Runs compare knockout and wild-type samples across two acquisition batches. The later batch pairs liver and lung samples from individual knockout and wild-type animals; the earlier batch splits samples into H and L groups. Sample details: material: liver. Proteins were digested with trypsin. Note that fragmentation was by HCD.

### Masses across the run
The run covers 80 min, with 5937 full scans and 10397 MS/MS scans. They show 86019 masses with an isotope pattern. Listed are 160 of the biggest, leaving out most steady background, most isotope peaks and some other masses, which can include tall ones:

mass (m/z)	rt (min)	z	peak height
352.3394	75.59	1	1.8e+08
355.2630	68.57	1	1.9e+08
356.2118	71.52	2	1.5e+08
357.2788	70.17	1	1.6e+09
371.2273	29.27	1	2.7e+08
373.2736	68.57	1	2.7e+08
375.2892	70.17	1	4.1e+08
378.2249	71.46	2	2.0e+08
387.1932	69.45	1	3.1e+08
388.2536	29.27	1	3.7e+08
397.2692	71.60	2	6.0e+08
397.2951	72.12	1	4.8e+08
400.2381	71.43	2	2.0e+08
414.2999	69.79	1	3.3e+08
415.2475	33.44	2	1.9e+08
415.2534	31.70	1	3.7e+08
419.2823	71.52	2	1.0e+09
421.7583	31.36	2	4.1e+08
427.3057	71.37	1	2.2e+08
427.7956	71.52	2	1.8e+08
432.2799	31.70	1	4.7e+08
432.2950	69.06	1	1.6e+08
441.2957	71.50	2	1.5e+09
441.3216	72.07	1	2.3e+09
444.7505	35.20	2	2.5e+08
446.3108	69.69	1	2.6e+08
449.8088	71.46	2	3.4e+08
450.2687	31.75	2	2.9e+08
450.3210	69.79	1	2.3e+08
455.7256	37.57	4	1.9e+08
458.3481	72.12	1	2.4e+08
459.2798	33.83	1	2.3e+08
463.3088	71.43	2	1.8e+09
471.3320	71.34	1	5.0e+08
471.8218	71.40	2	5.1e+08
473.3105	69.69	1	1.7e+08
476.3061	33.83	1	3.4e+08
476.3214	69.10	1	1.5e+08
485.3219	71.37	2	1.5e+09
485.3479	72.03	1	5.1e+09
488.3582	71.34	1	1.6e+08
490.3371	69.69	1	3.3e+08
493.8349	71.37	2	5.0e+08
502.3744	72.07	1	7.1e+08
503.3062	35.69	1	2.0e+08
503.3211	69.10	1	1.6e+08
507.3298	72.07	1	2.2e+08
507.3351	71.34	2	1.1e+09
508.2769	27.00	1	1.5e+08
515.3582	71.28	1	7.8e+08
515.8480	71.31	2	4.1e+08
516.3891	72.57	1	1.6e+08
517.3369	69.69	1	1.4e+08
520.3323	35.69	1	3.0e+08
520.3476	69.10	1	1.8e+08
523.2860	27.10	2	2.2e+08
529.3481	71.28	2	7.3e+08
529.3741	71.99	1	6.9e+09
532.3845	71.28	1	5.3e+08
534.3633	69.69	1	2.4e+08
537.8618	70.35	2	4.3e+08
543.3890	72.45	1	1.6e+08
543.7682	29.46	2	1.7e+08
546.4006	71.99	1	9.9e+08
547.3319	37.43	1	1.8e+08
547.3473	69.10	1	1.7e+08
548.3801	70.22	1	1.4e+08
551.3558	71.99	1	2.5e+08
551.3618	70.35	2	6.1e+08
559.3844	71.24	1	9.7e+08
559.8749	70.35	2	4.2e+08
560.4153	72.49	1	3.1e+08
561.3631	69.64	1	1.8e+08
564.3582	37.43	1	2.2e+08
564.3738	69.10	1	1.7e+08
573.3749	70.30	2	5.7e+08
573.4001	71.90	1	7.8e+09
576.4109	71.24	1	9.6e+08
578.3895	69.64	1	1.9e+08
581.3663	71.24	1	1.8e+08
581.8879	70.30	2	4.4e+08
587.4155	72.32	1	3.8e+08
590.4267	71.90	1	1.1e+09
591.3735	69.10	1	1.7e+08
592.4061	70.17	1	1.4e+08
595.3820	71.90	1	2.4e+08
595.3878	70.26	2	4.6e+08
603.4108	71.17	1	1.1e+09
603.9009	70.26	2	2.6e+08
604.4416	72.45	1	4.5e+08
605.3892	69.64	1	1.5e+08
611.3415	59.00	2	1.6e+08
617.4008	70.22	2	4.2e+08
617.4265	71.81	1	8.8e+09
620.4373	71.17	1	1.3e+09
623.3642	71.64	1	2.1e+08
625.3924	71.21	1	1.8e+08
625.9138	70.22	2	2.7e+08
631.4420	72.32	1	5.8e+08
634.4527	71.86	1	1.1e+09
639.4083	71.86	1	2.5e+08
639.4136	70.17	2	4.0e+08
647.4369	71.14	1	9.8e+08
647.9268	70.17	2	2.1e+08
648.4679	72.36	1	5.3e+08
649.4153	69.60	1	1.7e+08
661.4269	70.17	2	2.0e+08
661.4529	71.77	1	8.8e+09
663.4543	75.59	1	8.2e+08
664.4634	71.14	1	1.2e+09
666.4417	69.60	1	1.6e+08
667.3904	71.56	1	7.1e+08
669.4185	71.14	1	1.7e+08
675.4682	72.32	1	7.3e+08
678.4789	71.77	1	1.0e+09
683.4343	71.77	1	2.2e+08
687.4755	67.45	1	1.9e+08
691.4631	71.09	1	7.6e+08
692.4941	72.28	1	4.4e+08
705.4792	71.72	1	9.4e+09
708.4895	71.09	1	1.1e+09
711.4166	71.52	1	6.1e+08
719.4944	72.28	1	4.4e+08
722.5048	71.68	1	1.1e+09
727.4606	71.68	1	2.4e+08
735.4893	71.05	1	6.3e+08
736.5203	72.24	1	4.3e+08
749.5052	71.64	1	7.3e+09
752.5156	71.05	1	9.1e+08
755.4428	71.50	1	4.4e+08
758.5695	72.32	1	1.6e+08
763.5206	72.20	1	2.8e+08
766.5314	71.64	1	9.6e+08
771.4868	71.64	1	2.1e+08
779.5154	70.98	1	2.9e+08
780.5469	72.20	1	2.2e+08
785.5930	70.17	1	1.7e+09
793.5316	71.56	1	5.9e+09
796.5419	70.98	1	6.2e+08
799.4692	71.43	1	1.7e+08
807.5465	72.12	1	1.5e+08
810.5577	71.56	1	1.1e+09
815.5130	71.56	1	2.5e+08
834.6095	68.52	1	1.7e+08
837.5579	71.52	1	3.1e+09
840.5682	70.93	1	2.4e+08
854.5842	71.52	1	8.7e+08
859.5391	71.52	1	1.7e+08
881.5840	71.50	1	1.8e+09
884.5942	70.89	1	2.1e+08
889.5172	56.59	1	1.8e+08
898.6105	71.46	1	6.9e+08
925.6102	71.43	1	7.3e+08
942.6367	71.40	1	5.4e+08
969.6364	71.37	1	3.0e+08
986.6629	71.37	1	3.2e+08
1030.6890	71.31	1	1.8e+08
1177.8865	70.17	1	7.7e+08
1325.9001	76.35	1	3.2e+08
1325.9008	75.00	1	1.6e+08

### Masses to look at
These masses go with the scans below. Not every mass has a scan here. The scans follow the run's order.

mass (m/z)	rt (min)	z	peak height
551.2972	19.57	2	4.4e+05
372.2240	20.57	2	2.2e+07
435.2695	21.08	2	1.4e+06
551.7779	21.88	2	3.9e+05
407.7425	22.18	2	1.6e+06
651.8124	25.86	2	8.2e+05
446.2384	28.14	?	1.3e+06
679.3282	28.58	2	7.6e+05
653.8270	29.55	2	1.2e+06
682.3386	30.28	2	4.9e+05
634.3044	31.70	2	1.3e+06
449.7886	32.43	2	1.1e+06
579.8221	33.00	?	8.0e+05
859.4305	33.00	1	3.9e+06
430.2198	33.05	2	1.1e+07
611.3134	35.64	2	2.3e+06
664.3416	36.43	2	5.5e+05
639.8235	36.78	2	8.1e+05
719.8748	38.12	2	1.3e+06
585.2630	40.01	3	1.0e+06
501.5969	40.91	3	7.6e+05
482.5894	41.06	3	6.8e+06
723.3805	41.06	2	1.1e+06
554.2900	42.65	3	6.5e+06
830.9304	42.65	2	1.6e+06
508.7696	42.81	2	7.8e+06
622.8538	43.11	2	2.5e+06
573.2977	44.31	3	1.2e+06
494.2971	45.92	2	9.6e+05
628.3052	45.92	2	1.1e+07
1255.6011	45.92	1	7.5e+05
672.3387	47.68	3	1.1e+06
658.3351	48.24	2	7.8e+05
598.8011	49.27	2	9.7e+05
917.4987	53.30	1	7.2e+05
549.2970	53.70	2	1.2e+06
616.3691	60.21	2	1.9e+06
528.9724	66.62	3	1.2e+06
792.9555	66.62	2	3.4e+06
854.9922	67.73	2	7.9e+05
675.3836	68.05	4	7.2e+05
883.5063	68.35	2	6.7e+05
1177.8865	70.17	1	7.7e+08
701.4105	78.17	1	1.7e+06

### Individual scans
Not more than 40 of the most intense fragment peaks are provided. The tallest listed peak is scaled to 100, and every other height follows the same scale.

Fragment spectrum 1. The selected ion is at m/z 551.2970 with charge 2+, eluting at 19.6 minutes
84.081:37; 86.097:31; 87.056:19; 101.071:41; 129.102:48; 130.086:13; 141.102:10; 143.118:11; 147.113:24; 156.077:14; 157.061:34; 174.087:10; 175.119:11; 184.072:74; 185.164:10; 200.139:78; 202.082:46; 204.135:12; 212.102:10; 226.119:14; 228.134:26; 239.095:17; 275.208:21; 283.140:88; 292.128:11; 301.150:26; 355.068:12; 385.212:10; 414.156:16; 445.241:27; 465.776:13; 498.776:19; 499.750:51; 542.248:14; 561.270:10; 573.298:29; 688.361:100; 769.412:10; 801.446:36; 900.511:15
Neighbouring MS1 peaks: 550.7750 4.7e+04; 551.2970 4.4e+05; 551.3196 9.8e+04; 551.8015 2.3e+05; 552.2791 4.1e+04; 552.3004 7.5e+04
Fragment ions: 147.113 [y1 +K]; 275.208 [y2 +K]; 688.361 [y6]; 801.446 [y7 +L]; 900.511 [y8 +V]; 202.082 [b2 +[Carbamidomethyl]-GS]; 301.150 [b3 +V]; 129.102 [y1-H2O]; 130.086 [y1-NH3]; 573.298 [y5-H2O]; 184.072 [b2-H2O]; 283.140 [b3-H2O]; 87.056 [a1]; 174.087 [a2]; 212.102 [int(PN)]; 84.081 [imm K-NH3]; 86.097 [imm L/I]
What it could be:
#1 [Carbamidomethyl]-GSVLPNSDKK (more likely than not)

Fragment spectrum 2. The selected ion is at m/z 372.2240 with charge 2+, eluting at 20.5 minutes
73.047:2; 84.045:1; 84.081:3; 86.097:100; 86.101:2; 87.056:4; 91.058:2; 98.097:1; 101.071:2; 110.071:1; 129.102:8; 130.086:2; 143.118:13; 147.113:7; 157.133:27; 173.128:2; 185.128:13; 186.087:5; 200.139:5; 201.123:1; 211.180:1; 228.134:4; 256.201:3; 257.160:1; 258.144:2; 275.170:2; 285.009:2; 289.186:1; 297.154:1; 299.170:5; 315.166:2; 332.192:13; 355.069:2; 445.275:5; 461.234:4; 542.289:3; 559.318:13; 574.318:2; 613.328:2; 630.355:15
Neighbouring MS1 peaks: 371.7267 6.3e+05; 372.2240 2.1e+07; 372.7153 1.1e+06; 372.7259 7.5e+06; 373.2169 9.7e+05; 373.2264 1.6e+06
Fragment ions: 147.113 [y1 +K]; 275.170 [y2 +Q]; 332.192 [y3 +G]; 445.275 [y4 +I]; 559.318 [y5 +N]; 630.355 [y6 +A]; 185.128 [b2 +LA]; 299.170 [b3 +N]; 129.102 [y1-H2O]; 130.086 [y1-NH3]; 257.160 [y2-H2O]; 258.144 [y2-NH3]; 315.166 [y3-NH3]; 542.289 [y5-NH3]; 613.328 [y6-NH3]; 157.133 [a2]; 186.087 [int(AN)]; 200.139 [int(NI-CO)]; 228.134 [int(NI)]; 84.045 [imm Q-NH3]; 84.081 [imm K-NH3]; 86.097 [imm L/I]; 87.056 [imm N]; 101.071 [imm Q]
What it could be:
#1 LANIGQK (almost certain)

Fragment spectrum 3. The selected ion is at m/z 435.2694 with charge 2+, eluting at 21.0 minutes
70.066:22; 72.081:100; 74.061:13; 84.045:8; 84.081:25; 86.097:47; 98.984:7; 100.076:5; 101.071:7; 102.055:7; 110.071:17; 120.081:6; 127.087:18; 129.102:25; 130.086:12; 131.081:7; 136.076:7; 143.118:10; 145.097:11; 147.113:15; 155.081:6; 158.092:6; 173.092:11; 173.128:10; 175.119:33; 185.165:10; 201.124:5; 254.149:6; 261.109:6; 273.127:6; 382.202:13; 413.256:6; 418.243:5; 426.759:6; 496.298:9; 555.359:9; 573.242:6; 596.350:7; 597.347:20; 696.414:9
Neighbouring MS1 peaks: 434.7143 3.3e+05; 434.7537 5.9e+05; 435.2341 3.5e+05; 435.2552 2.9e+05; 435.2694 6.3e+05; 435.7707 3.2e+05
Fragment ions: no ion series assigned
What it could be: no reliable match

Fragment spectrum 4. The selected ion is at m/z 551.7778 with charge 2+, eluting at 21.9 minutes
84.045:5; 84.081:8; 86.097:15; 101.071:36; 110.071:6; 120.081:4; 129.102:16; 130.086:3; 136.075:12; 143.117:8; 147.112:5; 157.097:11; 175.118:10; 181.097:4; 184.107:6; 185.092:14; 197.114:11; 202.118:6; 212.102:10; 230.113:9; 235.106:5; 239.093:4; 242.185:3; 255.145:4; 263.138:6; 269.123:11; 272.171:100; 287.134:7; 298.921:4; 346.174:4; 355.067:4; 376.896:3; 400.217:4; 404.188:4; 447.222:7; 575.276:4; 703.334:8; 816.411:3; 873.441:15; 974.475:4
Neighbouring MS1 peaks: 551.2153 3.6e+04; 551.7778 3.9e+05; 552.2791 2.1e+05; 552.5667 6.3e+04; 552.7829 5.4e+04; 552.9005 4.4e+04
Fragment ions: 175.118 [y1 +R]; 272.171 [y2 +P]; 575.276 [y5 +TSD]; 703.334 [y6 +Q]; 816.411 [y7 +L]; 873.441 [y8 +G]; 974.475 [y9 +T]; 230.113 [b2 +[Carbamidomethyl]-AT]; 287.134 [b3 +G]; 400.217 [b4 +L]; 255.145 [y2-NH3]; 212.102 [b2-H2O]; 269.123 [b3-H2O]; 101.071 [a1]; 202.118 [a2]; 84.045 [imm Q-NH3]; 86.097 [imm L/I]
What it could be:
#1 [Carbamidomethyl]-ATGLQTSDPR (highly likely)

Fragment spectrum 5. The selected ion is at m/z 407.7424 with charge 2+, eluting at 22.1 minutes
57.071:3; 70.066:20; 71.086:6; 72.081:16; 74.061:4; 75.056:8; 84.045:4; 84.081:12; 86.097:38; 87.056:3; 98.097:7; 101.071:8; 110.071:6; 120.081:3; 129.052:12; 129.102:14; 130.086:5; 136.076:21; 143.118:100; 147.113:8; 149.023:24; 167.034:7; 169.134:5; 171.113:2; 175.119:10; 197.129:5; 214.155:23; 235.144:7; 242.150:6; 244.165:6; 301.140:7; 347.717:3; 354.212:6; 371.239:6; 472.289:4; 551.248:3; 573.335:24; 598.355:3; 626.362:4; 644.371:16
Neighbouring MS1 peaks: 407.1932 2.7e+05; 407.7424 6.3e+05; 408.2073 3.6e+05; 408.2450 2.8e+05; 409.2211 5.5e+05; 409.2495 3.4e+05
Fragment ions: 175.119 [y1 +R]; 371.239 [y3 +PV]; 472.289 [y4 +T]; 573.335 [y5 +T]; 644.371 [y6 +A]; 171.113 [b1 +[Carbamidomethyl]-L]; 242.150 [b2 +A]; 354.212 [y3-NH3]; 626.362 [y6-H2O]; 143.118 [a1]; 214.155 [a2]; 169.134 [int(PV-CO)]; 197.129 [int(PV)]; 70.066 [imm P]; 72.081 [imm V]; 74.061 [imm T]; 86.097 [imm L/I]
What it could be:
#1 [Carbamidomethyl]-LATTPVR (more likely than not)
#2 [Carbamidomethyl]-IATTPVR (less likely)

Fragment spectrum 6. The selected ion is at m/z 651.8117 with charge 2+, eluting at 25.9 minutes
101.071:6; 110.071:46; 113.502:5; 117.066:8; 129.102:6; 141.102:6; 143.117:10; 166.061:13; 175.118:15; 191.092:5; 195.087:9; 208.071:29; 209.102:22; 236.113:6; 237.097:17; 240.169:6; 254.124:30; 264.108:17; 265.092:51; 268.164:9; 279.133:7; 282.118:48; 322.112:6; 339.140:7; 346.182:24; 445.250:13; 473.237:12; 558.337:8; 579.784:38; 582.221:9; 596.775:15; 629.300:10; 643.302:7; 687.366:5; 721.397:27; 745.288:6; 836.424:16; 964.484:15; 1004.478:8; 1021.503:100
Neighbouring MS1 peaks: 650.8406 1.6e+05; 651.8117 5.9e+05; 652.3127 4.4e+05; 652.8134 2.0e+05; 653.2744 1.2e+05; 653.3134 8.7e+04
Fragment ions: 175.118 [y1 +R]; 346.182 [y3 +GN]; 445.250 [y4 +V]; 558.337 [y5 +L]; 721.397 [y6 +Y]; 836.424 [y7 +D]; 964.484 [y8 +Q]; 1021.503 [y9 +G]; 579.784 [y10²⁺ +H]; 282.118 [b2 +[Carbamidomethyl]-SH]; 339.140 [b3 +G]; 582.221 [b5 +QD]; 745.288 [b6 +Y]; 1004.478 [y9-NH3]; 264.108 [b2-H2O]; 117.066 [a1]; 254.124 [a2]; 643.302 [precursor-NH3²⁺]; 195.087 [int(HG)]; 101.071 [imm Q]; 110.071 [imm H]
What it could be:
#1 [Carbamidomethyl]-SHGQDYLVGNR (more likely than not)
#2 SH[Carbamidomethyl]GQDYLVGNR (less likely)

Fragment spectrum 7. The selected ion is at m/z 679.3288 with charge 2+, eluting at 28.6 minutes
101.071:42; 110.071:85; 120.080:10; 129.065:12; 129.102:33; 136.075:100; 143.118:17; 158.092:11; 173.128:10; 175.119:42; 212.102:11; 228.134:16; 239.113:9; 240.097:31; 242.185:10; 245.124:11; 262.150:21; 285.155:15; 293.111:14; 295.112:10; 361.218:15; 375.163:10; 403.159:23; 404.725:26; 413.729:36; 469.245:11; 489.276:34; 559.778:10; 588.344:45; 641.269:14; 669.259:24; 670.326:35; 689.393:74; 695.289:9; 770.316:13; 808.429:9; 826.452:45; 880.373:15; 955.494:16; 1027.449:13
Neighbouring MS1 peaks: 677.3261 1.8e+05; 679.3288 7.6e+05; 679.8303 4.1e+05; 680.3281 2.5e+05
Fragment ions: 175.119 [y1 +R]; 262.150 [y2 +S]; 361.218 [y3 +V]; 489.276 [y4 +Q]; 588.344 [y5 +V]; 689.393 [y6 +T]; 826.452 [y7 +H]; 413.729 [y7²⁺]; 955.494 [y8 +E]; 559.778 [y9²⁺ +Y]; 240.097 [b2 +[Gln->pyro-Glu]-QQ]; 403.159 [b3 +Y]; 669.259 [b5 +EH]; 158.092 [y1-NH3]; 245.124 [y2-NH3]; 404.725 [y7-H2O²⁺]; 469.245 [y8-H2O²⁺]; 212.102 [a2]; 375.163 [a3]; 641.269 [a5]; 670.326 [precursor-H2O²⁺]; 228.134 [int(VQ)]; 239.113 [int(HT)]; 293.111 [int(YE)]; 101.071 [imm Q]; 110.071 [imm H]; 136.075 [imm Y]
What it could be:
#1 [Gln->pyro-Glu]-QQYEHTVQVSR (almost certain)

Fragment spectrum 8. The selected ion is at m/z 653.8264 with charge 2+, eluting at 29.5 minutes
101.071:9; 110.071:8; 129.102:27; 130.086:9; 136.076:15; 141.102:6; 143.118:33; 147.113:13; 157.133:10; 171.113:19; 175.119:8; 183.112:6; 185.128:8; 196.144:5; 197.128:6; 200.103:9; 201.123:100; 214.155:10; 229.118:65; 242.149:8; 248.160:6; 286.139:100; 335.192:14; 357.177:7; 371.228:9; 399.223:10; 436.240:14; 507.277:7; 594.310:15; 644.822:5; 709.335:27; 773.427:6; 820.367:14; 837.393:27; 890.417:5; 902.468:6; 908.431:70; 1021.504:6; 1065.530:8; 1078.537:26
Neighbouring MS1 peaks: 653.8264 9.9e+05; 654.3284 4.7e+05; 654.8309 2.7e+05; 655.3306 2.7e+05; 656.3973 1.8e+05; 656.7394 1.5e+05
Fragment ions: 147.113 [y1 +K]; 248.160 [y2 +T]; 335.192 [y3 +S]; 436.240 [y4 +T]; 507.277 [y5 +A]; 594.310 [y6 +S]; 709.335 [y7 +D]; 837.393 [y8 +Q]; 908.431 [y9 +A]; 1078.537 [y11 +GL]; 229.118 [b2 +DL]; 286.139 [b3 +G]; 399.223 [b4 +L]; 129.102 [y1-H2O]; 130.086 [y1-NH3]; 820.367 [y8-NH3]; 890.417 [y9-H2O]; 201.123 [a2]; 371.228 [a4]; 644.822 [precursor-H2O²⁺]; 143.118 [int(LG-CO)]; 157.133 [int(LA-CO)]; 171.113 [int(LG)]; 185.128 [int(LA)]; 200.103 [int(AQ)]; 242.149 [int(GLA)]; 101.071 [imm Q]
What it could be:
#1 DLGLAQDSATSTK (almost certain)

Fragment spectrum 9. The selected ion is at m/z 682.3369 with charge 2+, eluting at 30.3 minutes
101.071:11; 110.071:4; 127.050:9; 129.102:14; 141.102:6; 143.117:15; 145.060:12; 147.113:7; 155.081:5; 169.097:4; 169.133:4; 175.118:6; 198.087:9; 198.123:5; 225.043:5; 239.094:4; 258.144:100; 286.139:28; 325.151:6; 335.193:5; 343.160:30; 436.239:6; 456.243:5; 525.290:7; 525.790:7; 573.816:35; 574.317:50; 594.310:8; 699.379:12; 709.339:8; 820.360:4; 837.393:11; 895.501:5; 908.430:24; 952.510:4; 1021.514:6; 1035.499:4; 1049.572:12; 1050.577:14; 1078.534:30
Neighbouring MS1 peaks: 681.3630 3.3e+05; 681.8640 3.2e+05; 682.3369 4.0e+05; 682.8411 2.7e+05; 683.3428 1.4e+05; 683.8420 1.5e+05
Compared with scan 8, this peptide measures about 57.02 Da heavier. The peaks in common include that scan's y1, y3, y4, y6, y7, y8, y9 and y11. Moved by the same mass: scan 8's b2 to 286.139, b3 to 343.160, b4 to 456.243.
Fragment ions: 147.113 [y1 +K]; 335.193 [y3 +ST]; 436.239 [y4 +T]; 594.310 [y6 +SA]; 709.339 [y7 +D]; 837.393 [y8 +Q]; 908.430 [y9 +A]; 1021.514 [y10 +L]; 1078.534 [y11 +G]; 286.139 [b2 +[Carbamidomethyl]-DL]; 343.160 [b3 +G]; 456.243 [b4 +L]; 129.102 [y1-H2O]; 820.360 [y8-NH3]; 325.151 [b3-H2O]; 145.060 [a1]; 258.144 [a2]; 101.071 [imm Q]
What it could be:
#1 [Carbamidomethyl]-DLGLAQDSATSTK (about even)
#2 D[Carbamidomethyl]LGLAQDSATSTK (less likely)

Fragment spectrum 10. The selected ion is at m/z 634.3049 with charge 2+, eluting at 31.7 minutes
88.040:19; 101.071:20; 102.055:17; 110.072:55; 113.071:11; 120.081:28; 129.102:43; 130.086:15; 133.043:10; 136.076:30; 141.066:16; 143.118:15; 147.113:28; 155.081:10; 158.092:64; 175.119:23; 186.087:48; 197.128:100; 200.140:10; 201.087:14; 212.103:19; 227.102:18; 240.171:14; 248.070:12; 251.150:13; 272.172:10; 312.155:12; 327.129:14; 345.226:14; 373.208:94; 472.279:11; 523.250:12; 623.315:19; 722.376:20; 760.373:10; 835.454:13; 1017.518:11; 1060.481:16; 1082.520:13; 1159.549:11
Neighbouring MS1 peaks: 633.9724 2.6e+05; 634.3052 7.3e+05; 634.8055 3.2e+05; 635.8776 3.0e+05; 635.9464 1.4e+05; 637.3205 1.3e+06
Fragment ions: 147.113 [y1 +K]; 373.208 [y3 +PE]; 472.279 [y4 +V]; 722.376 [y6 +SY]; 835.454 [y7 +L]; 1082.520 [y9 +SC[Carbamidomethyl]]; 186.087 [b2 +NA]; 129.102 [y1-H2O]; 130.086 [y1-NH3]; 158.092 [a2]; 102.055 [imm E]; 133.043 [imm C(cam)]; 136.076 [imm Y]
What it could be:
#1 NASC[Carbamidomethyl]LSYVPEK (almost certain)

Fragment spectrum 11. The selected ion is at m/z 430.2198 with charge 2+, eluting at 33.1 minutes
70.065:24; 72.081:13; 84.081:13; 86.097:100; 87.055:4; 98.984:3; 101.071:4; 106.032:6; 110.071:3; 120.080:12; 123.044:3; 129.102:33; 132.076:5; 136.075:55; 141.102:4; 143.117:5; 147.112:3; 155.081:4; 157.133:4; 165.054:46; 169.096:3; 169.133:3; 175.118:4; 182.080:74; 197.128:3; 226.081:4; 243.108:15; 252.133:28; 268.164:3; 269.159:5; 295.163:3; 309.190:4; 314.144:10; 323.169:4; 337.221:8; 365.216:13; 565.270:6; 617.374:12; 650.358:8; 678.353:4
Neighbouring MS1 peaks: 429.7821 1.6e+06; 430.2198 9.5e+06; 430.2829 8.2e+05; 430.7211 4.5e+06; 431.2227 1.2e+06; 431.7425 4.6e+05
Fragment ions: 182.080 [y1 +Y]; 295.163 [y2 +L]; 243.108 [b2 +NQ]; 314.144 [b3 +A]; 565.270 [b6 +PPG]; 678.353 [b7 +L]; 226.081 [b2-NH3]; 87.055 [a1]; 650.358 [a7]; 141.102 [int(AP-CO)]; 155.081 [int(PG)]; 169.096 [int(AP)]; 252.133 [int(PPG)]; 268.164 [int(PGL)]; 323.169 [int(APPG)]; 365.216 [int(PPGL)]; 70.065 [imm P]; 86.097 [imm L/I]; 101.071 [imm Q]; 136.075 [imm Y]
What it could be:
#1 NQAPPGLY (highly likely)

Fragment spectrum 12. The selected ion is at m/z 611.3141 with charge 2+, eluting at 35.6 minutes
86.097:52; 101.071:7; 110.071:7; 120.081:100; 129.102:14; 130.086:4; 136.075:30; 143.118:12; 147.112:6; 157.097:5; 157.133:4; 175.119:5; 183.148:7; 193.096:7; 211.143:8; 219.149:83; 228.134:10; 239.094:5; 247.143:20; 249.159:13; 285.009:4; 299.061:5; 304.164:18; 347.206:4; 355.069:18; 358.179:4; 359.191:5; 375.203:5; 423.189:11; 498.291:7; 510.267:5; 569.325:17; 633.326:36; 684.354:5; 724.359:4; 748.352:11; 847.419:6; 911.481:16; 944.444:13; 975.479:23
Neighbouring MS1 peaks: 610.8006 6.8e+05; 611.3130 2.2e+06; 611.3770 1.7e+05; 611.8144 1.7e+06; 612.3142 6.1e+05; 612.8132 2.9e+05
Fragment ions: 147.112 [y1 +K]; 423.189 [y3 +M[Oxidation]E]; 633.326 [y5 +PI]; 748.352 [y6 +D]; 847.419 [y7 +V]; 975.479 [y9 +GA]; 247.143 [b2 +FV]; 304.164 [b3 +G]; 375.203 [b4 +A]; 129.102 [y1-H2O]; 130.086 [y1-NH3]; 359.191 [y3-CH4SO]; 569.325 [y5-CH4SO]; 684.354 [y6-CH4SO]; 911.481 [y9-CH4SO]; 219.149 [a2]; 347.206 [a4]; 157.097 [int(VG)]; 183.148 [int(PI-CO)]; 211.143 [int(PI)]; 228.134 [int(VGA)]; 358.179 [int(PIM[Oxidation])]; 86.097 [imm L/I]; 120.081 [imm F]
What it could be:
#1 FVGAVDPIM[Oxidation]EK (almost certain)

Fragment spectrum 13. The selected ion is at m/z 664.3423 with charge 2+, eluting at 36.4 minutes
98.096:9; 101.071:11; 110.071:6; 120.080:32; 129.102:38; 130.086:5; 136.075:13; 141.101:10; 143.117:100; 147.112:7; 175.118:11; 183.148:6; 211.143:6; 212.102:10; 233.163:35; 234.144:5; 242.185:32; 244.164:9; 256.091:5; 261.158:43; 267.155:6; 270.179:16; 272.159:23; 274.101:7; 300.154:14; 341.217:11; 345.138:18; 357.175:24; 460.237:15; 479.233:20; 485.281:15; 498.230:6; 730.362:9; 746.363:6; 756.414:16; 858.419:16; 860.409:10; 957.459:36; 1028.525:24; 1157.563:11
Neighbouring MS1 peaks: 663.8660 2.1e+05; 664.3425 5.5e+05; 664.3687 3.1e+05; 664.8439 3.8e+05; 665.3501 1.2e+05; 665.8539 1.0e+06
Fragment ions: 175.118 [y1 +R]; 485.281 [y4 +PNV]; 730.362 [y6 +NM]; 858.419 [y7 +Q]; 1028.525 [y9 +GI]; 1157.563 [y10 +E]; 300.154 [b2 +[Carbamidomethyl]-IE]; 357.175 [b3 +G]; 143.117 [a1]; 272.159 [a2]; 101.071 [imm Q]
What it could be:
#1 [Carbamidomethyl]-IEGIQNMPNVR (highly likely)

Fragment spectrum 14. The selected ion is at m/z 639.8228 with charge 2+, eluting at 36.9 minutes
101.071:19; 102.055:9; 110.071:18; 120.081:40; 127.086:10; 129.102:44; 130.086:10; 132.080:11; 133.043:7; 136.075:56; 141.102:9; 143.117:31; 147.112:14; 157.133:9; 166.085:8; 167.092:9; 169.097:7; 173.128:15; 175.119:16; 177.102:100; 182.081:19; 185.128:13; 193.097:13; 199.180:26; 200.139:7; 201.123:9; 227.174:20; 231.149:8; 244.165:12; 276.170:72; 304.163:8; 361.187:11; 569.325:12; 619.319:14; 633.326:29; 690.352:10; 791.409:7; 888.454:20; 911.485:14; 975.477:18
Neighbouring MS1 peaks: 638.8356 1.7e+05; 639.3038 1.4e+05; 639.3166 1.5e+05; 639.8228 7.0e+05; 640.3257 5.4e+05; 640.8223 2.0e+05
Fragment ions: 147.112 [y1 +K]; 633.326 [y5]; 975.477 [y9]; 304.163 [b2 +[Carbamidomethyl]-FV]; 361.187 [b3 +G]; 129.102 [y1-H2O]; 130.086 [y1-NH3]; 569.325 [y5-CH4SO]; 911.485 [y9-CH4SO]; 177.102 [a1]; 276.170 [a2]; 102.055 [imm E]; 120.081 [imm F]
What it could be:
#1 [Carbamidomethyl]-FVGAVDPIM[Oxidation]EK (less likely)
#2 [Carbamidomethyl]-FVGAVDP[Oxidation]IMEK (less likely)

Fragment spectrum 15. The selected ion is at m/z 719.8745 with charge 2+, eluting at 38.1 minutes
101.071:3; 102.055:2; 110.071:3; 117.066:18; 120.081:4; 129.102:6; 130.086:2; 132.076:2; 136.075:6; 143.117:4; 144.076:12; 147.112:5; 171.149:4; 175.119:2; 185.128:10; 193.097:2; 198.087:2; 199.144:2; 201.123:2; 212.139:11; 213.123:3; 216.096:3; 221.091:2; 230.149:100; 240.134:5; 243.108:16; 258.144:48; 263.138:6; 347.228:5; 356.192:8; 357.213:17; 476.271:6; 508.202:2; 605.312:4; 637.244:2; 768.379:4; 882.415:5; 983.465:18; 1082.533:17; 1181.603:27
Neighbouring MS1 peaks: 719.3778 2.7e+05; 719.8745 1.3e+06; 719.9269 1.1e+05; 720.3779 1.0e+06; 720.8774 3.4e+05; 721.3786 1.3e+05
Fragment ions: 147.112 [y1 +K]; 347.228 [y3 +SI]; 476.271 [y4 +E]; 605.312 [y5 +E]; 768.379 [y6 +Y]; 882.415 [y7 +N]; 983.465 [y8 +T]; 1082.533 [y9 +V]; 1181.603 [y10 +V]; 258.144 [b2 +[Carbamidomethyl]-SI]; 357.213 [b3 +V]; 129.102 [y1-H2O]; 130.086 [y1-NH3]; 240.134 [b2-H2O]; 117.066 [a1]; 230.149 [a2]; 171.149 [int(VV-CO)]; 198.087 [int(TN-H2O)]; 199.144 [int(VV)]; 201.123 [int(VT)]; 216.096 [int(TN)]; 508.202 [int(TNYE)]; 102.055 [imm E]; 136.075 [imm Y]
What it could be:
#1 [Carbamidomethyl]-SIVVTNYEESIK (more likely than not)

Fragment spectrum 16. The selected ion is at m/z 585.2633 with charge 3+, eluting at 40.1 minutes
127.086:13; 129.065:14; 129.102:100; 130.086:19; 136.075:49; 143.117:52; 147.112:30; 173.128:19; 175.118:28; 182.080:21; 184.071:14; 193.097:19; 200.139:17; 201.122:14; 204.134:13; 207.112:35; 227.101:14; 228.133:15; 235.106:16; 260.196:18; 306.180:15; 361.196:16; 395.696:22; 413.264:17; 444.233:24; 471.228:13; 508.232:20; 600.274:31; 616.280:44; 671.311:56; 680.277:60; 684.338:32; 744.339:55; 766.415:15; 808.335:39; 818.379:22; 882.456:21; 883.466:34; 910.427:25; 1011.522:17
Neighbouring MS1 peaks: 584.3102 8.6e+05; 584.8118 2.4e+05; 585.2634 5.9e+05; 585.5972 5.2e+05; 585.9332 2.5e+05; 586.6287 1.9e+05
Fragment ions: 175.118 [y1 +R]; 361.196 [y2 +W]; 508.232 [y3 +M[Oxidation]]; 680.277 [y5 +GD]; 808.335 [y7 +GA]; 235.106 [b2 +SF]; 471.228 [b4 +VH]; 600.274 [b5 +E]; 671.311 [b6 +A]; 818.379 [b7 +F]; 444.233 [y3-CH4SO]; 616.280 [y5-CH4SO]; 744.339 [y7-CH4SO]; 207.112 [a2]; 306.180 [a3]
What it could be:
#1 SFVHEAFQGAGDM[Oxidation]WR (almost certain)

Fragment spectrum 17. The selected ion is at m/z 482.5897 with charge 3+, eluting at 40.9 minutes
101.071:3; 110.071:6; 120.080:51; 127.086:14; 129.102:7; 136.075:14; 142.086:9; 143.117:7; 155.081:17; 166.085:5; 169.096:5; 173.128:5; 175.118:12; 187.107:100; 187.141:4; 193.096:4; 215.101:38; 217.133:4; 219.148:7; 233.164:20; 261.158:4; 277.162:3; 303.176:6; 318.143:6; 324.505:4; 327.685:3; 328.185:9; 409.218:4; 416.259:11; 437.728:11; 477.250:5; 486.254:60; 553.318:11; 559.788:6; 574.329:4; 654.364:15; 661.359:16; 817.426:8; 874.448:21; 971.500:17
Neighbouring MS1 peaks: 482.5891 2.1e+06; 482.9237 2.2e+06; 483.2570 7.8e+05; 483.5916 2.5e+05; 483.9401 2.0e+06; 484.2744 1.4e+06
Fragment ions: 175.118 [y1 +R]; 303.176 [y2 +Q]; 416.259 [y3 +L]; 553.318 [y4 +H]; 277.162 [y4²⁺]; 654.364 [y5 +T]; 327.685 [y5²⁺]; 817.426 [y6 +Y]; 409.218 [y6²⁺]; 874.448 [y7 +G]; 437.728 [y7²⁺]; 971.500 [y8 +P]; 486.254 [y8²⁺]; 559.788 [y9²⁺ +F]; 215.101 [b2 +DV]; 328.185 [b3 +L]; 477.250 [y8-H2O²⁺]; 187.107 [a2]; 127.086 [int(PG-CO)]; 155.081 [int(PG)]; 233.164 [int(LF-CO)]; 261.158 [int(LF)]; 318.143 [int(PGY)]; 101.071 [imm Q]; 110.071 [imm H]; 120.080 [imm F]; 136.075 [imm Y]
What it could be:
#1 DVLFPGYTHLQR (almost certain)

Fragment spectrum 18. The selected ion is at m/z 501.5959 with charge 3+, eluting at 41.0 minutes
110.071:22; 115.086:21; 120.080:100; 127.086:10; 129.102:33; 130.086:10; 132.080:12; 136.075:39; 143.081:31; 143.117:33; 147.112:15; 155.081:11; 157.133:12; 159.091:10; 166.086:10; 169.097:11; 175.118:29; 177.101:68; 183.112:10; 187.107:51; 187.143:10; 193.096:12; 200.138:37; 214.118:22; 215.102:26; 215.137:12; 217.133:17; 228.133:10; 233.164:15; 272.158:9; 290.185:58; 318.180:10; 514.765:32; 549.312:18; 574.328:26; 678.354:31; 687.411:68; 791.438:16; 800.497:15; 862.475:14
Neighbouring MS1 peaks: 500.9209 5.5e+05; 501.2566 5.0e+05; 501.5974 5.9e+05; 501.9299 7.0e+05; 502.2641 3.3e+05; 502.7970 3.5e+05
Fragment ions: no ion series assigned
What it could be: no confident match

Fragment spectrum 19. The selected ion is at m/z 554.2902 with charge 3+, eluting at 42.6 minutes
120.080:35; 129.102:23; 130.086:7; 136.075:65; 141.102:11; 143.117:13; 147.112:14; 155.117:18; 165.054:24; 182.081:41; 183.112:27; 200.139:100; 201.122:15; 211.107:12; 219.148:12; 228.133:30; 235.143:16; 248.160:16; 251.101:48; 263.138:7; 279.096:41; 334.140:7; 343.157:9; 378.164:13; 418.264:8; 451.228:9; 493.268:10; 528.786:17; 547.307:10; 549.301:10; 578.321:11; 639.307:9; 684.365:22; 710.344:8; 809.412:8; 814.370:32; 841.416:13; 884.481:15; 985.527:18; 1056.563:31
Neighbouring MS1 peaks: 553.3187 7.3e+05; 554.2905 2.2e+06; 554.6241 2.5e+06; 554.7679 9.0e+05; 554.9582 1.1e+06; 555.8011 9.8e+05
Fragment ions: 147.112 [y1 +K]; 248.160 [y2 +T]; 418.264 [y4 +AV]; 547.307 [y5 +E]; 684.365 [y6 +H]; 884.481 [y8 +SI]; 985.527 [y9 +T]; 493.268 [y9²⁺]; 1056.563 [y10 +A]; 528.786 [y10²⁺]; 578.321 [y11²⁺ +V]; 228.133 [b2 +NL]; 343.157 [b3 +D]; 129.102 [y1-H2O]; 130.086 [y1-NH3]; 201.122 [y4-NH3²⁺]; 211.107 [b2-NH3]; 200.139 [a2]; 235.143 [int(YV-CO)]; 251.101 [int(DY-CO)]; 263.138 [int(YV)]; 279.096 [int(DY)]; 378.164 [int(DYV)]; 451.228 [int(IHEA)]; 136.075 [imm Y]
What it could be:
#1 NLDYVATSIHEAVTK (almost certain)

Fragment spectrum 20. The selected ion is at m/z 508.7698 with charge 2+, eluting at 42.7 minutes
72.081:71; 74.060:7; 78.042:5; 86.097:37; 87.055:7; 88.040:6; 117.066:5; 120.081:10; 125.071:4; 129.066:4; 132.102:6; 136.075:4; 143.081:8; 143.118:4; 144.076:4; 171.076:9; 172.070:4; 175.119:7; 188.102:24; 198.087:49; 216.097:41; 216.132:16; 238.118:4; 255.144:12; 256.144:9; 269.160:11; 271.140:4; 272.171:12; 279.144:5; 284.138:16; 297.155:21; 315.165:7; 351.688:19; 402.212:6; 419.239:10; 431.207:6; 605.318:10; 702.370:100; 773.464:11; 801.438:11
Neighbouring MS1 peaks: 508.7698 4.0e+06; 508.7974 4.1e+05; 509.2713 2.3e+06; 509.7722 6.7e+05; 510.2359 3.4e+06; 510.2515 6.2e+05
Fragment ions: 175.119 [y1 +R]; 272.171 [y2 +P]; 419.239 [y3 +F]; 605.318 [y4 +W]; 702.370 [y5 +P]; 351.688 [y5²⁺]; 801.438 [y6 +V]; 216.097 [b2 +NT]; 315.165 [b3 +V]; 255.144 [y2-NH3]; 402.212 [y3-NH3]; 198.087 [b2-H2O]; 297.155 [b3-H2O]; 87.055 [a1]; 188.102 [a2]; 256.144 [int(PW-CO)]; 284.138 [int(PW)]; 431.207 [int(PWF)]; 72.081 [imm V]; 74.060 [imm T]; 120.081 [imm F]
What it could be:
#1 NTVPWFPR (almost certain)

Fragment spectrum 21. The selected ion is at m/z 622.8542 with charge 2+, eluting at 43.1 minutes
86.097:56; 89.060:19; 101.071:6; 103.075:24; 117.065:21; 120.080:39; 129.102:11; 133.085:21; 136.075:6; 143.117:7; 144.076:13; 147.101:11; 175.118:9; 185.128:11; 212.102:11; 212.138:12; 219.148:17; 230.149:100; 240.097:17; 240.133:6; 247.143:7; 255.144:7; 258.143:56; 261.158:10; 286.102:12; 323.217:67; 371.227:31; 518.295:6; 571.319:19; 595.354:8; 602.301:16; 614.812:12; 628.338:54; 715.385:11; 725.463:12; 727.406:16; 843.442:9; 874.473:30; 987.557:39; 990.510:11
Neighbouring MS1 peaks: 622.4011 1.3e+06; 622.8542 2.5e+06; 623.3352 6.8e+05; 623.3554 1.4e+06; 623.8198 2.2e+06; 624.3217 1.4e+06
Fragment ions: 175.118 [y1 +R]; 628.338 [y6]; 727.406 [y7 +V]; 874.473 [y8 +F]; 987.557 [y9 +L]; 258.143 [b2 +[Carbamidomethyl]-SI]; 371.227 [b3 +L]; 518.295 [b4 +F]; 255.144 [y2-NH3]; 240.133 [b2-H2O]; 117.065 [a1]; 230.149 [a2]; 219.148 [int(FV-CO)]; 247.143 [int(FV)]; 261.158 [int(LF)]; 86.097 [imm L/I]; 120.080 [imm F]
What it could be:
#1 [Carbamidomethyl]-SILFVPTSAPR (more likely than not)

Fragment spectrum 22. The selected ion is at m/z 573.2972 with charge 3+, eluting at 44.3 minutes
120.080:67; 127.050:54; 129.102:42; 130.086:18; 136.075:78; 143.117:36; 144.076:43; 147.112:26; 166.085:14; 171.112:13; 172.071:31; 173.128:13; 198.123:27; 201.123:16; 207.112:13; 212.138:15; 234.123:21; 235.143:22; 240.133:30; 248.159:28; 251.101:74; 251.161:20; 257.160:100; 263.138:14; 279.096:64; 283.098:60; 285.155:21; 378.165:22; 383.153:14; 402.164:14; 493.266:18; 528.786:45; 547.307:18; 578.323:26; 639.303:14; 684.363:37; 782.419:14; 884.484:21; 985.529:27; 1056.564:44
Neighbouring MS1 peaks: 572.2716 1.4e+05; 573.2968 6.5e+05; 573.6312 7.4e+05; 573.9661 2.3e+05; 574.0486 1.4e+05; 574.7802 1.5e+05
Against scan 19, the neutral mass is about 57.02 Da heavier. Recurring here: that scan's y5, y6, y8, y9, y9²⁺, y10, y10²⁺ and y11²⁺. Moved by the same mass: scan 19's b2 to 285.155.
Fragment ions: 147.112 [y1 +K]; 248.159 [y2 +T]; 547.307 [y5 +EAV]; 684.363 [y6 +H]; 884.484 [y8 +SI]; 985.529 [y9 +T]; 493.266 [y9²⁺]; 1056.564 [y10 +A]; 528.786 [y10²⁺]; 578.323 [y11²⁺ +V]; 172.071 [b1 +[Carbamidomethyl]-N]; 285.155 [b2 +L]; 129.102 [y1-H2O]; 130.086 [y1-NH3]; 201.123 [y4-NH3²⁺]; 383.153 [b3-NH3]; 144.076 [a1]; 257.160 [a2]; 143.117 [int(VA-CO)]; 171.112 [int(VA)]; 235.143 [int(YV-CO)]; 251.101 [int(DY-CO)]; 263.138 [int(YV)]; 279.096 [int(DY)]; 378.165 [int(DYV)]; 136.075 [imm Y]
What it could be:
#1 [Carbamidomethyl]-NLDYVATSIHEAVTK (more likely than not)

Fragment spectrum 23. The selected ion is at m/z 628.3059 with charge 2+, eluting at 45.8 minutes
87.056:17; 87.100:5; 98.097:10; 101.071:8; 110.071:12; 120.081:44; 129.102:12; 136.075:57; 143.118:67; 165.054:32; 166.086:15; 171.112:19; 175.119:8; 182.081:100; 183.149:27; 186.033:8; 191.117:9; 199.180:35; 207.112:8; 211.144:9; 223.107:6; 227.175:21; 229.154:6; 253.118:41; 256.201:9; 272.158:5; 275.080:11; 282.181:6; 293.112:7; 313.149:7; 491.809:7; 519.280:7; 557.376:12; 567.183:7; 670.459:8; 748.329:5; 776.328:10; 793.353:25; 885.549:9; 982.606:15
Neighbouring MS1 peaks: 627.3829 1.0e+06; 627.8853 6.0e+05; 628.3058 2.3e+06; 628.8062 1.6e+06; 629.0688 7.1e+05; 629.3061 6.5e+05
Fragment ions: 182.081 [y1 +Y]; 253.118 [y2 +A]; 227.175 [b2 +LL]; 519.280 [b4 +YE]; 793.353 [b6 +C[Carbamidomethyl]N]; 776.328 [b6-NH3]; 199.180 [a2]; 183.149 [int(PI-CO)]; 211.144 [int(PI)]; 275.080 [int(C[Carbamidomethyl]N)]; 282.181 [int(PIA)]; 293.112 [int(YE)]; 567.183 [int(YEC[Carbamidomethyl]N)]; 87.056 [imm N]; 136.075 [imm Y]
What it could be:
#1 LLYEC[Carbamidomethyl]NPIAY (almost certain)

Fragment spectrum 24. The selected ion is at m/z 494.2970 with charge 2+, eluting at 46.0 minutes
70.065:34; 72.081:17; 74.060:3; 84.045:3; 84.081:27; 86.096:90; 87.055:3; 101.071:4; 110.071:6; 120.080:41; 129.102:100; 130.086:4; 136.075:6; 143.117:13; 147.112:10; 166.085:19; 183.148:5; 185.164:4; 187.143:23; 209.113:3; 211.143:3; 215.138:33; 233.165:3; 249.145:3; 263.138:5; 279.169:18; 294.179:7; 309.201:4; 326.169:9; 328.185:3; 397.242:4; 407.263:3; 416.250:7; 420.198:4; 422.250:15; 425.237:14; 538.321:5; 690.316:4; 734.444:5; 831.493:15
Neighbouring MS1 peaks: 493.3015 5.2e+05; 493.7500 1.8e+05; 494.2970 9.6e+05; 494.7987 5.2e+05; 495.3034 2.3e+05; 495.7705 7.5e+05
Fragment ions: 147.112 [y1 +K]; 294.179 [y2 +F]; 407.263 [y3 +I]; 734.444 [y6 +LDV]; 831.493 [y7 +P]; 416.250 [y7²⁺]; 130.086 [y1-NH3]; 129.102 [a1]; 183.148 [int(PL-CO)]; 211.143 [int(PL)]; 326.169 [int(PLD)]; 328.185 [int(LDV)]; 425.237 [int(PLDV)]; 538.321 [int(PLDVI)]; 70.065 [imm P]; 72.081 [imm V]; 84.081 [imm K-NH3]; 86.096 [imm L/I]; 120.080 [imm F]
What it could be:
#1 [Carbamidomethyl]-VPLDVIFK (more likely than not)

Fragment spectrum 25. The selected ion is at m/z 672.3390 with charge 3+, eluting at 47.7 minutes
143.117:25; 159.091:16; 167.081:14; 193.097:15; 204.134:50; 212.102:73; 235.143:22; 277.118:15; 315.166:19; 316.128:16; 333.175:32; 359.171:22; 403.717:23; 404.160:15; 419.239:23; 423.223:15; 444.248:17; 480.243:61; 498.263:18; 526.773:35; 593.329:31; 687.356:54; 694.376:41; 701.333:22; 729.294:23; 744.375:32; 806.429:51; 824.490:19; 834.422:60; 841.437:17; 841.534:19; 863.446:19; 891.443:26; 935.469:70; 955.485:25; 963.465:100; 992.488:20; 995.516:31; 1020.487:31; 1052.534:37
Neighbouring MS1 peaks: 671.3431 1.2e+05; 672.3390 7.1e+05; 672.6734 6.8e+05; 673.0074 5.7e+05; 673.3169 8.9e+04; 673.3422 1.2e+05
Fragment ions: 204.134 [y1 +K[Carbamidomethyl]]; 333.175 [y2 +E]; 480.243 [y3 +F]; 593.329 [y4 +L]; 694.376 [y5 +T]; 841.437 [y6 +F]; 955.485 [y7 +N]; 1052.534 [y8 +P]; 526.773 [y8²⁺]; 419.239 [b3 +YVR]; 687.356 [b7]; 834.422 [b8 +F]; 963.465 [b9 +E]; 315.166 [y2-H2O]; 235.143 [a2]; 806.429 [a8]; 935.469 [a9]; 212.102 [int(PN)]; 277.118 [int(FE)]; 359.171 [int(PNF)]
What it could be:
#1 YVRPGGGFEPNFTLFEK[Carbamidomethyl] (about even)
#2 YVRPGGGFEPNFTLFE[Carbamidomethyl]K (less likely)

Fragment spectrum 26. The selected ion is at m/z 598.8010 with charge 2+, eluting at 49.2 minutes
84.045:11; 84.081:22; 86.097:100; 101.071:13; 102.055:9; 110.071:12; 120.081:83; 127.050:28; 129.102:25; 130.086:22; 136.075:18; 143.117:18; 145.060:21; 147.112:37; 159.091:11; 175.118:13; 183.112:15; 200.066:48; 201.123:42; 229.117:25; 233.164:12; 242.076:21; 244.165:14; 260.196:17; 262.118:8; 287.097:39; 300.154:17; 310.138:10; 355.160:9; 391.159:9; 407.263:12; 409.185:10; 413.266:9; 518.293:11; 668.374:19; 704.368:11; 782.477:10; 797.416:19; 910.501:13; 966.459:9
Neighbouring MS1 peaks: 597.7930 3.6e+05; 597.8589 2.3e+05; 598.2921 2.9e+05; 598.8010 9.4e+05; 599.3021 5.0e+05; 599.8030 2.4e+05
Fragment ions: 147.112 [y1 +K]; 260.196 [y2 +I]; 407.263 [y3 +F]; 668.374 [y5 +NF]; 797.416 [y6 +E]; 910.501 [y7 +L]; 287.097 [b2 +[Carbamidomethyl]-DN]; 129.102 [y1-H2O]; 130.086 [y1-NH3]; 145.060 [a1]; 262.118 [int(NF)]; 391.159 [int(ENF)]; 409.185 [int(NFF)]; 84.045 [imm E-H2O]; 84.081 [imm K-NH3]; 86.097 [imm L/I]; 102.055 [imm E]; 120.081 [imm F]
What it could be:
#1 [Carbamidomethyl]-DNLENFFIK (more likely than not)

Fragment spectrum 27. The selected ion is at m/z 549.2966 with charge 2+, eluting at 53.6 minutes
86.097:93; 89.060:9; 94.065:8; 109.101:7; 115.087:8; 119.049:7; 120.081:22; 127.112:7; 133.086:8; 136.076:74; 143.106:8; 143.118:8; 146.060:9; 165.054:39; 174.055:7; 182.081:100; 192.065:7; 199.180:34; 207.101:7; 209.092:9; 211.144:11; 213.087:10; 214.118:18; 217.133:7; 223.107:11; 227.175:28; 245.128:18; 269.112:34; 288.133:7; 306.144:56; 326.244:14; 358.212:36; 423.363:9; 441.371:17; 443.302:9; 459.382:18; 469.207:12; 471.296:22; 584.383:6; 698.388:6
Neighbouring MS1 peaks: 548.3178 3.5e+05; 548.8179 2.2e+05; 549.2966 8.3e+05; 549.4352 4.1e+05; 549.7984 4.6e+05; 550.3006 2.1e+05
Fragment ions: 182.081 [y1 +Y]; 269.112 [y2 +S]; 211.144 [b2 +IP]; 358.212 [b3 +F]; 471.296 [b4 +L]; 584.383 [b5 +L]; 443.302 [a4]; 199.180 [int(LL-CO)]; 217.133 [int(PF-CO)]; 227.175 [int(LL)]; 245.128 [int(PF)]; 86.097 [imm L/I]; 120.081 [imm F]; 136.076 [imm Y]
What it could be:
#1 IPFLLSGTSY (almost certain)

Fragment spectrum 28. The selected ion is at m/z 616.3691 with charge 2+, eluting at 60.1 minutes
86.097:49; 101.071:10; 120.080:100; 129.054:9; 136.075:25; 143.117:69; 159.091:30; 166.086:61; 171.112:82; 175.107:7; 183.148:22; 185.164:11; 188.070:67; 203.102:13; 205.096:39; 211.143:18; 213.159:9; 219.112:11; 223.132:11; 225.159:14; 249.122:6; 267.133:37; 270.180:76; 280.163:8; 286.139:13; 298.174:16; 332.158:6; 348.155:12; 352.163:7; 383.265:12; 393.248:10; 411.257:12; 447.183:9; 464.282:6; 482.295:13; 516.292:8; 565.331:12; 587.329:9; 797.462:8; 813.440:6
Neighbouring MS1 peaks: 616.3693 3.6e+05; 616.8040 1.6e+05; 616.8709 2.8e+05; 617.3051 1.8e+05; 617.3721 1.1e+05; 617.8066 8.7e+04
Fragment ions: 166.086 [y1 +F]; 267.133 [y2 +T]; 171.112 [b2 +AV]; 270.180 [b3 +V]; 383.265 [b4 +L]; 249.122 [y2-H2O]; 143.117 [a2]; 175.107 [int(TT-CO)]; 183.148 [int(LP-CO)]; 185.164 [int(VL-CO)]; 203.102 [int(TT)]; 211.143 [int(LP)]; 213.159 [int(VL)]; 280.163 [int(PIS-H2O)]; 298.174 [int(PIS)]; 411.257 [int(LPIS)]; 482.295 [int(PISLA)]; 86.097 [imm L/I]; 120.080 [imm F]
What it could be:
#1 AVVLPISLATTF (more likely than not)

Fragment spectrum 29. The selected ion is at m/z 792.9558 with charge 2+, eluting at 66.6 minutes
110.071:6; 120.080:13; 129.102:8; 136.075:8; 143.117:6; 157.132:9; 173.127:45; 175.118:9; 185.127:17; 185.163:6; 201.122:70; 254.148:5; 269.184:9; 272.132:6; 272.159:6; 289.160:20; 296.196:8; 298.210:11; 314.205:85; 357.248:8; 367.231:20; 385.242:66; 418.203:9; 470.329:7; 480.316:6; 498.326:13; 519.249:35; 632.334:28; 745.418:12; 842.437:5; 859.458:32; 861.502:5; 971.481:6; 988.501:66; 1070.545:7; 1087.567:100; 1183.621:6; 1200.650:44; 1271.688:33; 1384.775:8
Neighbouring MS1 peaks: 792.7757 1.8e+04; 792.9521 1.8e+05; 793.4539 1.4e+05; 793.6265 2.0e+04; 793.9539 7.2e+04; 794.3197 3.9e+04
Fragment ions: 175.118 [y1 +R]; 289.160 [y2 +N]; 418.203 [y3 +E]; 519.249 [y4 +T]; 632.334 [y5 +L]; 745.418 [y6 +L]; 859.458 [y7 +N]; 988.501 [y8 +E]; 1087.567 [y9 +V]; 1200.650 [y10 +I]; 1271.688 [y11 +A]; 1384.775 [y12 +L]; 201.122 [b2 +SL]; 314.205 [b3 +L]; 385.242 [b4 +A]; 498.326 [b5 +I]; 272.132 [y2-NH3]; 842.437 [y7-NH3]; 971.481 [y8-NH3]; 1070.545 [y9-NH3]; 1183.621 [y10-NH3]; 296.196 [b3-H2O]; 367.231 [b4-H2O]; 480.316 [b5-H2O]; 173.127 [a2]; 357.248 [a4]; 470.329 [a5]; 157.132 [int(LA-CO)]; 185.127 [int(LA)]; 298.210 [int(LLA)]
What it could be:
#1 SLLAIVENLLTENR (highly likely)

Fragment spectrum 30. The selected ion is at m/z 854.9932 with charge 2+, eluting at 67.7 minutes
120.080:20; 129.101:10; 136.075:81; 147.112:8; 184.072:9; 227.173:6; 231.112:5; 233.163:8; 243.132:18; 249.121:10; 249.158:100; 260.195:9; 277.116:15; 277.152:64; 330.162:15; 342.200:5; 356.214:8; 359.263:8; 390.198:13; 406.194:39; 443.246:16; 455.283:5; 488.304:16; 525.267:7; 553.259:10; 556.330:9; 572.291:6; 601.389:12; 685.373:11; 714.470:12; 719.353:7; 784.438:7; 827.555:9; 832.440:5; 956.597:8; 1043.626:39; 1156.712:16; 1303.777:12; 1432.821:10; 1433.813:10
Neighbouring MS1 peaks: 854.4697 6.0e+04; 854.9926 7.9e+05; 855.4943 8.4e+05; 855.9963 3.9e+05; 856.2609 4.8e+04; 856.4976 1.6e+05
Fragment ions: 147.112 [y1 +K]; 260.195 [y2 +L]; 359.263 [y3 +V]; 488.304 [y4 +E]; 601.389 [y5 +I]; 714.470 [y6 +I]; 827.555 [y7 +I]; 956.597 [y8 +E]; 1043.626 [y9 +S]; 1156.712 [y10 +I]; 1303.777 [y11 +F]; 1432.821 [y12 +E]; 277.152 [b2 +YL]; 406.194 [b3 +E]; 553.259 [b4 +F]; 129.101 [y1-H2O]; 249.158 [a2]; 525.267 [a4]; 227.173 [int(II)]; 243.132 [int(LE)]; 249.121 [int(EF-CO)]; 277.116 [int(EF)]; 330.162 [int(ISE)]; 342.200 [int(IEV)]; 356.214 [int(EII)]; 390.198 [int(LEF)]; 443.246 [int(ISEI)]; 455.283 [int(IIEV)]; 120.080 [imm F]; 136.075 [imm Y]; 1433.813 [y12 13C]
What it could be:
#1 YLEFISEIIIEVLK (almost certain)

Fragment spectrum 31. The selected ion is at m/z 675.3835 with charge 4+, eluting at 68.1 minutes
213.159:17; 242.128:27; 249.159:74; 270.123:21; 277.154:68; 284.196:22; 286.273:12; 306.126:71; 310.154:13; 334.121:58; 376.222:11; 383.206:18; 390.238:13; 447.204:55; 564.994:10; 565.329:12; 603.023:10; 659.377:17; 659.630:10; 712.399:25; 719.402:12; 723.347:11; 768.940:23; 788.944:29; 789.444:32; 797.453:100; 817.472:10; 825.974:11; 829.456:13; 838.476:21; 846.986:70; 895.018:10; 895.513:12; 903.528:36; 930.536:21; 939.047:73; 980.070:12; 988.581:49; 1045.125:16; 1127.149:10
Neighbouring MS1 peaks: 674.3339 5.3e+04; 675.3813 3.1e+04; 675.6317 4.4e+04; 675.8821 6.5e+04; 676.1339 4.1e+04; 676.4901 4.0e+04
Fragment ions: 712.399 [y10²⁺]; 768.940 [y11²⁺ +L]; 797.453 [y12²⁺ +G]; 846.986 [y13²⁺ +V]; 564.994 [y13³⁺]; 903.528 [y14²⁺ +L]; 939.047 [y15²⁺ +A]; 988.581 [y16²⁺ +V]; 1045.125 [y17²⁺ +L]; 334.121 [b2 +M[Oxidation]W]; 447.204 [b3 +L]; 723.347 [b5 +YL]; 788.944 [y12-NH3²⁺]; 838.476 [y13-NH3²⁺]; 895.018 [y14-NH3²⁺]; 930.536 [y15-NH3²⁺]; 980.070 [y16-NH3²⁺]; 270.123 [b2-CH4SO]; 383.206 [b3-CH4SO]; 829.456 [b7-CH4SO]; 306.126 [a2]; 659.377 [precursor-CH4SO⁴⁺]; 213.159 [int(LV)]; 249.159 [int(LY-CO)]; 277.154 [int(LY)]; 284.196 [int(LVA)]; 376.222 [int(YLV)]; 390.238 [int(LYL)]; 565.329 [y13³⁺ 13C]; 659.630 [precursor-CH4SO⁴⁺ 13C]; 789.444 [y12-NH3²⁺ 13C]; 895.513 [y14-NH3²⁺ 13C]
What it could be:
#1 M[Oxidation]WLYLVALVGLWTLLRFFRER (highly likely)
#2 MW[Oxidation]LYLVALVGLWTLLRFFRER (less likely)

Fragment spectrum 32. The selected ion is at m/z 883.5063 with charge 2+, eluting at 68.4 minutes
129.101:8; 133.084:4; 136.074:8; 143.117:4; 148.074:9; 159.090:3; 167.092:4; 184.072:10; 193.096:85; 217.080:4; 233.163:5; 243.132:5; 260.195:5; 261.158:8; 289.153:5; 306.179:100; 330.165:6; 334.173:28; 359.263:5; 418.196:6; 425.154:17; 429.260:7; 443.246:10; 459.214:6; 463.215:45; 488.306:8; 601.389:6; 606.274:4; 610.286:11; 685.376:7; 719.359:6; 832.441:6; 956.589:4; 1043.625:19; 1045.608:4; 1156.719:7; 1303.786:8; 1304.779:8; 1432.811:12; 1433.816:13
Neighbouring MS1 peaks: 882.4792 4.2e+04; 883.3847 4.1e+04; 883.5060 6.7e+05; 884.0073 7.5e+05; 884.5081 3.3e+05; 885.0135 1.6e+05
Against scan 30, the neutral mass is about 57.03 Da heavier. Recurring here: scan 30's y3, y4, y5, y8, y9, y10, y11 and y12. Moved by the same mass: that scan's b2 to 334.173, b3 to 463.215, b4 to 610.286.
Fragment ions: 260.195 [y2 +LK]; 359.263 [y3 +V]; 488.306 [y4 +E]; 601.389 [y5 +I]; 956.589 [y8 +EII]; 1043.625 [y9 +S]; 1156.719 [y10 +I]; 1303.786 [y11 +F]; 1432.811 [y12 +E]; 334.173 [b2 +[Carbamidomethyl]-YL]; 463.215 [b3 +E]; 610.286 [b4 +F]; 129.101 [y1-H2O]; 193.096 [a1]; 306.179 [a2]; 217.080 [int(SE)]; 233.163 [int(FI-CO)]; 243.132 [int(LE)]; 261.158 [int(FI)]; 330.165 [int(ISE)]; 443.246 [int(ISEI)]; 136.074 [imm Y]; 1304.779 [y11 13C]; 1433.816 [y12 13C]
What it could be:
#1 [Carbamidomethyl]-YLEFISEIIIEVLK (more likely than not)

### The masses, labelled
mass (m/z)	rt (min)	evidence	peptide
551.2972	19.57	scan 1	[Carbamidomethyl]-GSVLPNSDKK (uncertain)
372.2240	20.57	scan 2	LANIGQK
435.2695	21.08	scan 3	unknown
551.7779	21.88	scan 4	[Carbamidomethyl]-ATGLQTSDPR
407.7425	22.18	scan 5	[Carbamidomethyl]-LATTPVR (I or L uncertain)
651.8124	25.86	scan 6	[Carbamidomethyl]-SHGQDYLVGNR (site uncertain)
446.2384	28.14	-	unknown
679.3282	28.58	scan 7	[Gln->pyro-Glu]-QQYEHTVQVSR
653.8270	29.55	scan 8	DLGLAQDSATSTK
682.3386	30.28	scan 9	[Carbamidomethyl]-DLGLAQDSATSTK (uncertain)
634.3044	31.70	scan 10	NASC[Carbamidomethyl]LSYVPEK
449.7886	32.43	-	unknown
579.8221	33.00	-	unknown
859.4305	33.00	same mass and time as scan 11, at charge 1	NQAPPGLY
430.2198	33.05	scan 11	NQAPPGLY
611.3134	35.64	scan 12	FVGAVDPIM[Oxidation]EK
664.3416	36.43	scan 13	[Carbamidomethyl]-IEGIQNMPNVR
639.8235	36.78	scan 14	[Carbamidomethyl]-FVGAVDPIM[Oxidation]EK (only a guess)
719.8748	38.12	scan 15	[Carbamidomethyl]-SIVVTNYEESIK (uncertain)
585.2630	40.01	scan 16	SFVHEAFQGAGDM[Oxidation]WR
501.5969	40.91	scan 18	unknown
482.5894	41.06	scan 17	DVLFPGYTHLQR
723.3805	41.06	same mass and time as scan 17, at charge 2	DVLFPGYTHLQR
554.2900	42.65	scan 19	NLDYVATSIHEAVTK
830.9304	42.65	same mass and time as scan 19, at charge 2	NLDYVATSIHEAVTK
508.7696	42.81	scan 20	NTVPWFPR
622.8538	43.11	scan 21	[Carbamidomethyl]-SILFVPTSAPR (uncertain)
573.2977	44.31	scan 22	[Carbamidomethyl]-NLDYVATSIHEAVTK (uncertain)
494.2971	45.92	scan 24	[Carbamidomethyl]-VPLDVIFK (uncertain)
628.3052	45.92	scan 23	LLYEC[Carbamidomethyl]NPIAY
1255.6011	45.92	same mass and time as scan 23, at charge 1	LLYEC[Carbamidomethyl]NPIAY
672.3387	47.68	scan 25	YVRPGGGFEPNFTLFEK[Carbamidomethyl] (uncertain)
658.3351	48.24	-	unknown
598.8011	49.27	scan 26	[Carbamidomethyl]-DNLENFFIK (uncertain)
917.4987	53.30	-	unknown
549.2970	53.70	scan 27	IPFLLSGTSY
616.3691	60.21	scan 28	AVVLPISLATTF (uncertain)
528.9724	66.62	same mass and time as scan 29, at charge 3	SLLAIVENLLTENR
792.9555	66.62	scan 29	SLLAIVENLLTENR
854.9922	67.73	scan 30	YLEFISEIIIEVLK
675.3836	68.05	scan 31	M[Oxidation]WLYLVALVGLWTLLRFFRER (site uncertain)
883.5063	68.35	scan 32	[Carbamidomethyl]-YLEFISEIIIEVLK (uncertain)
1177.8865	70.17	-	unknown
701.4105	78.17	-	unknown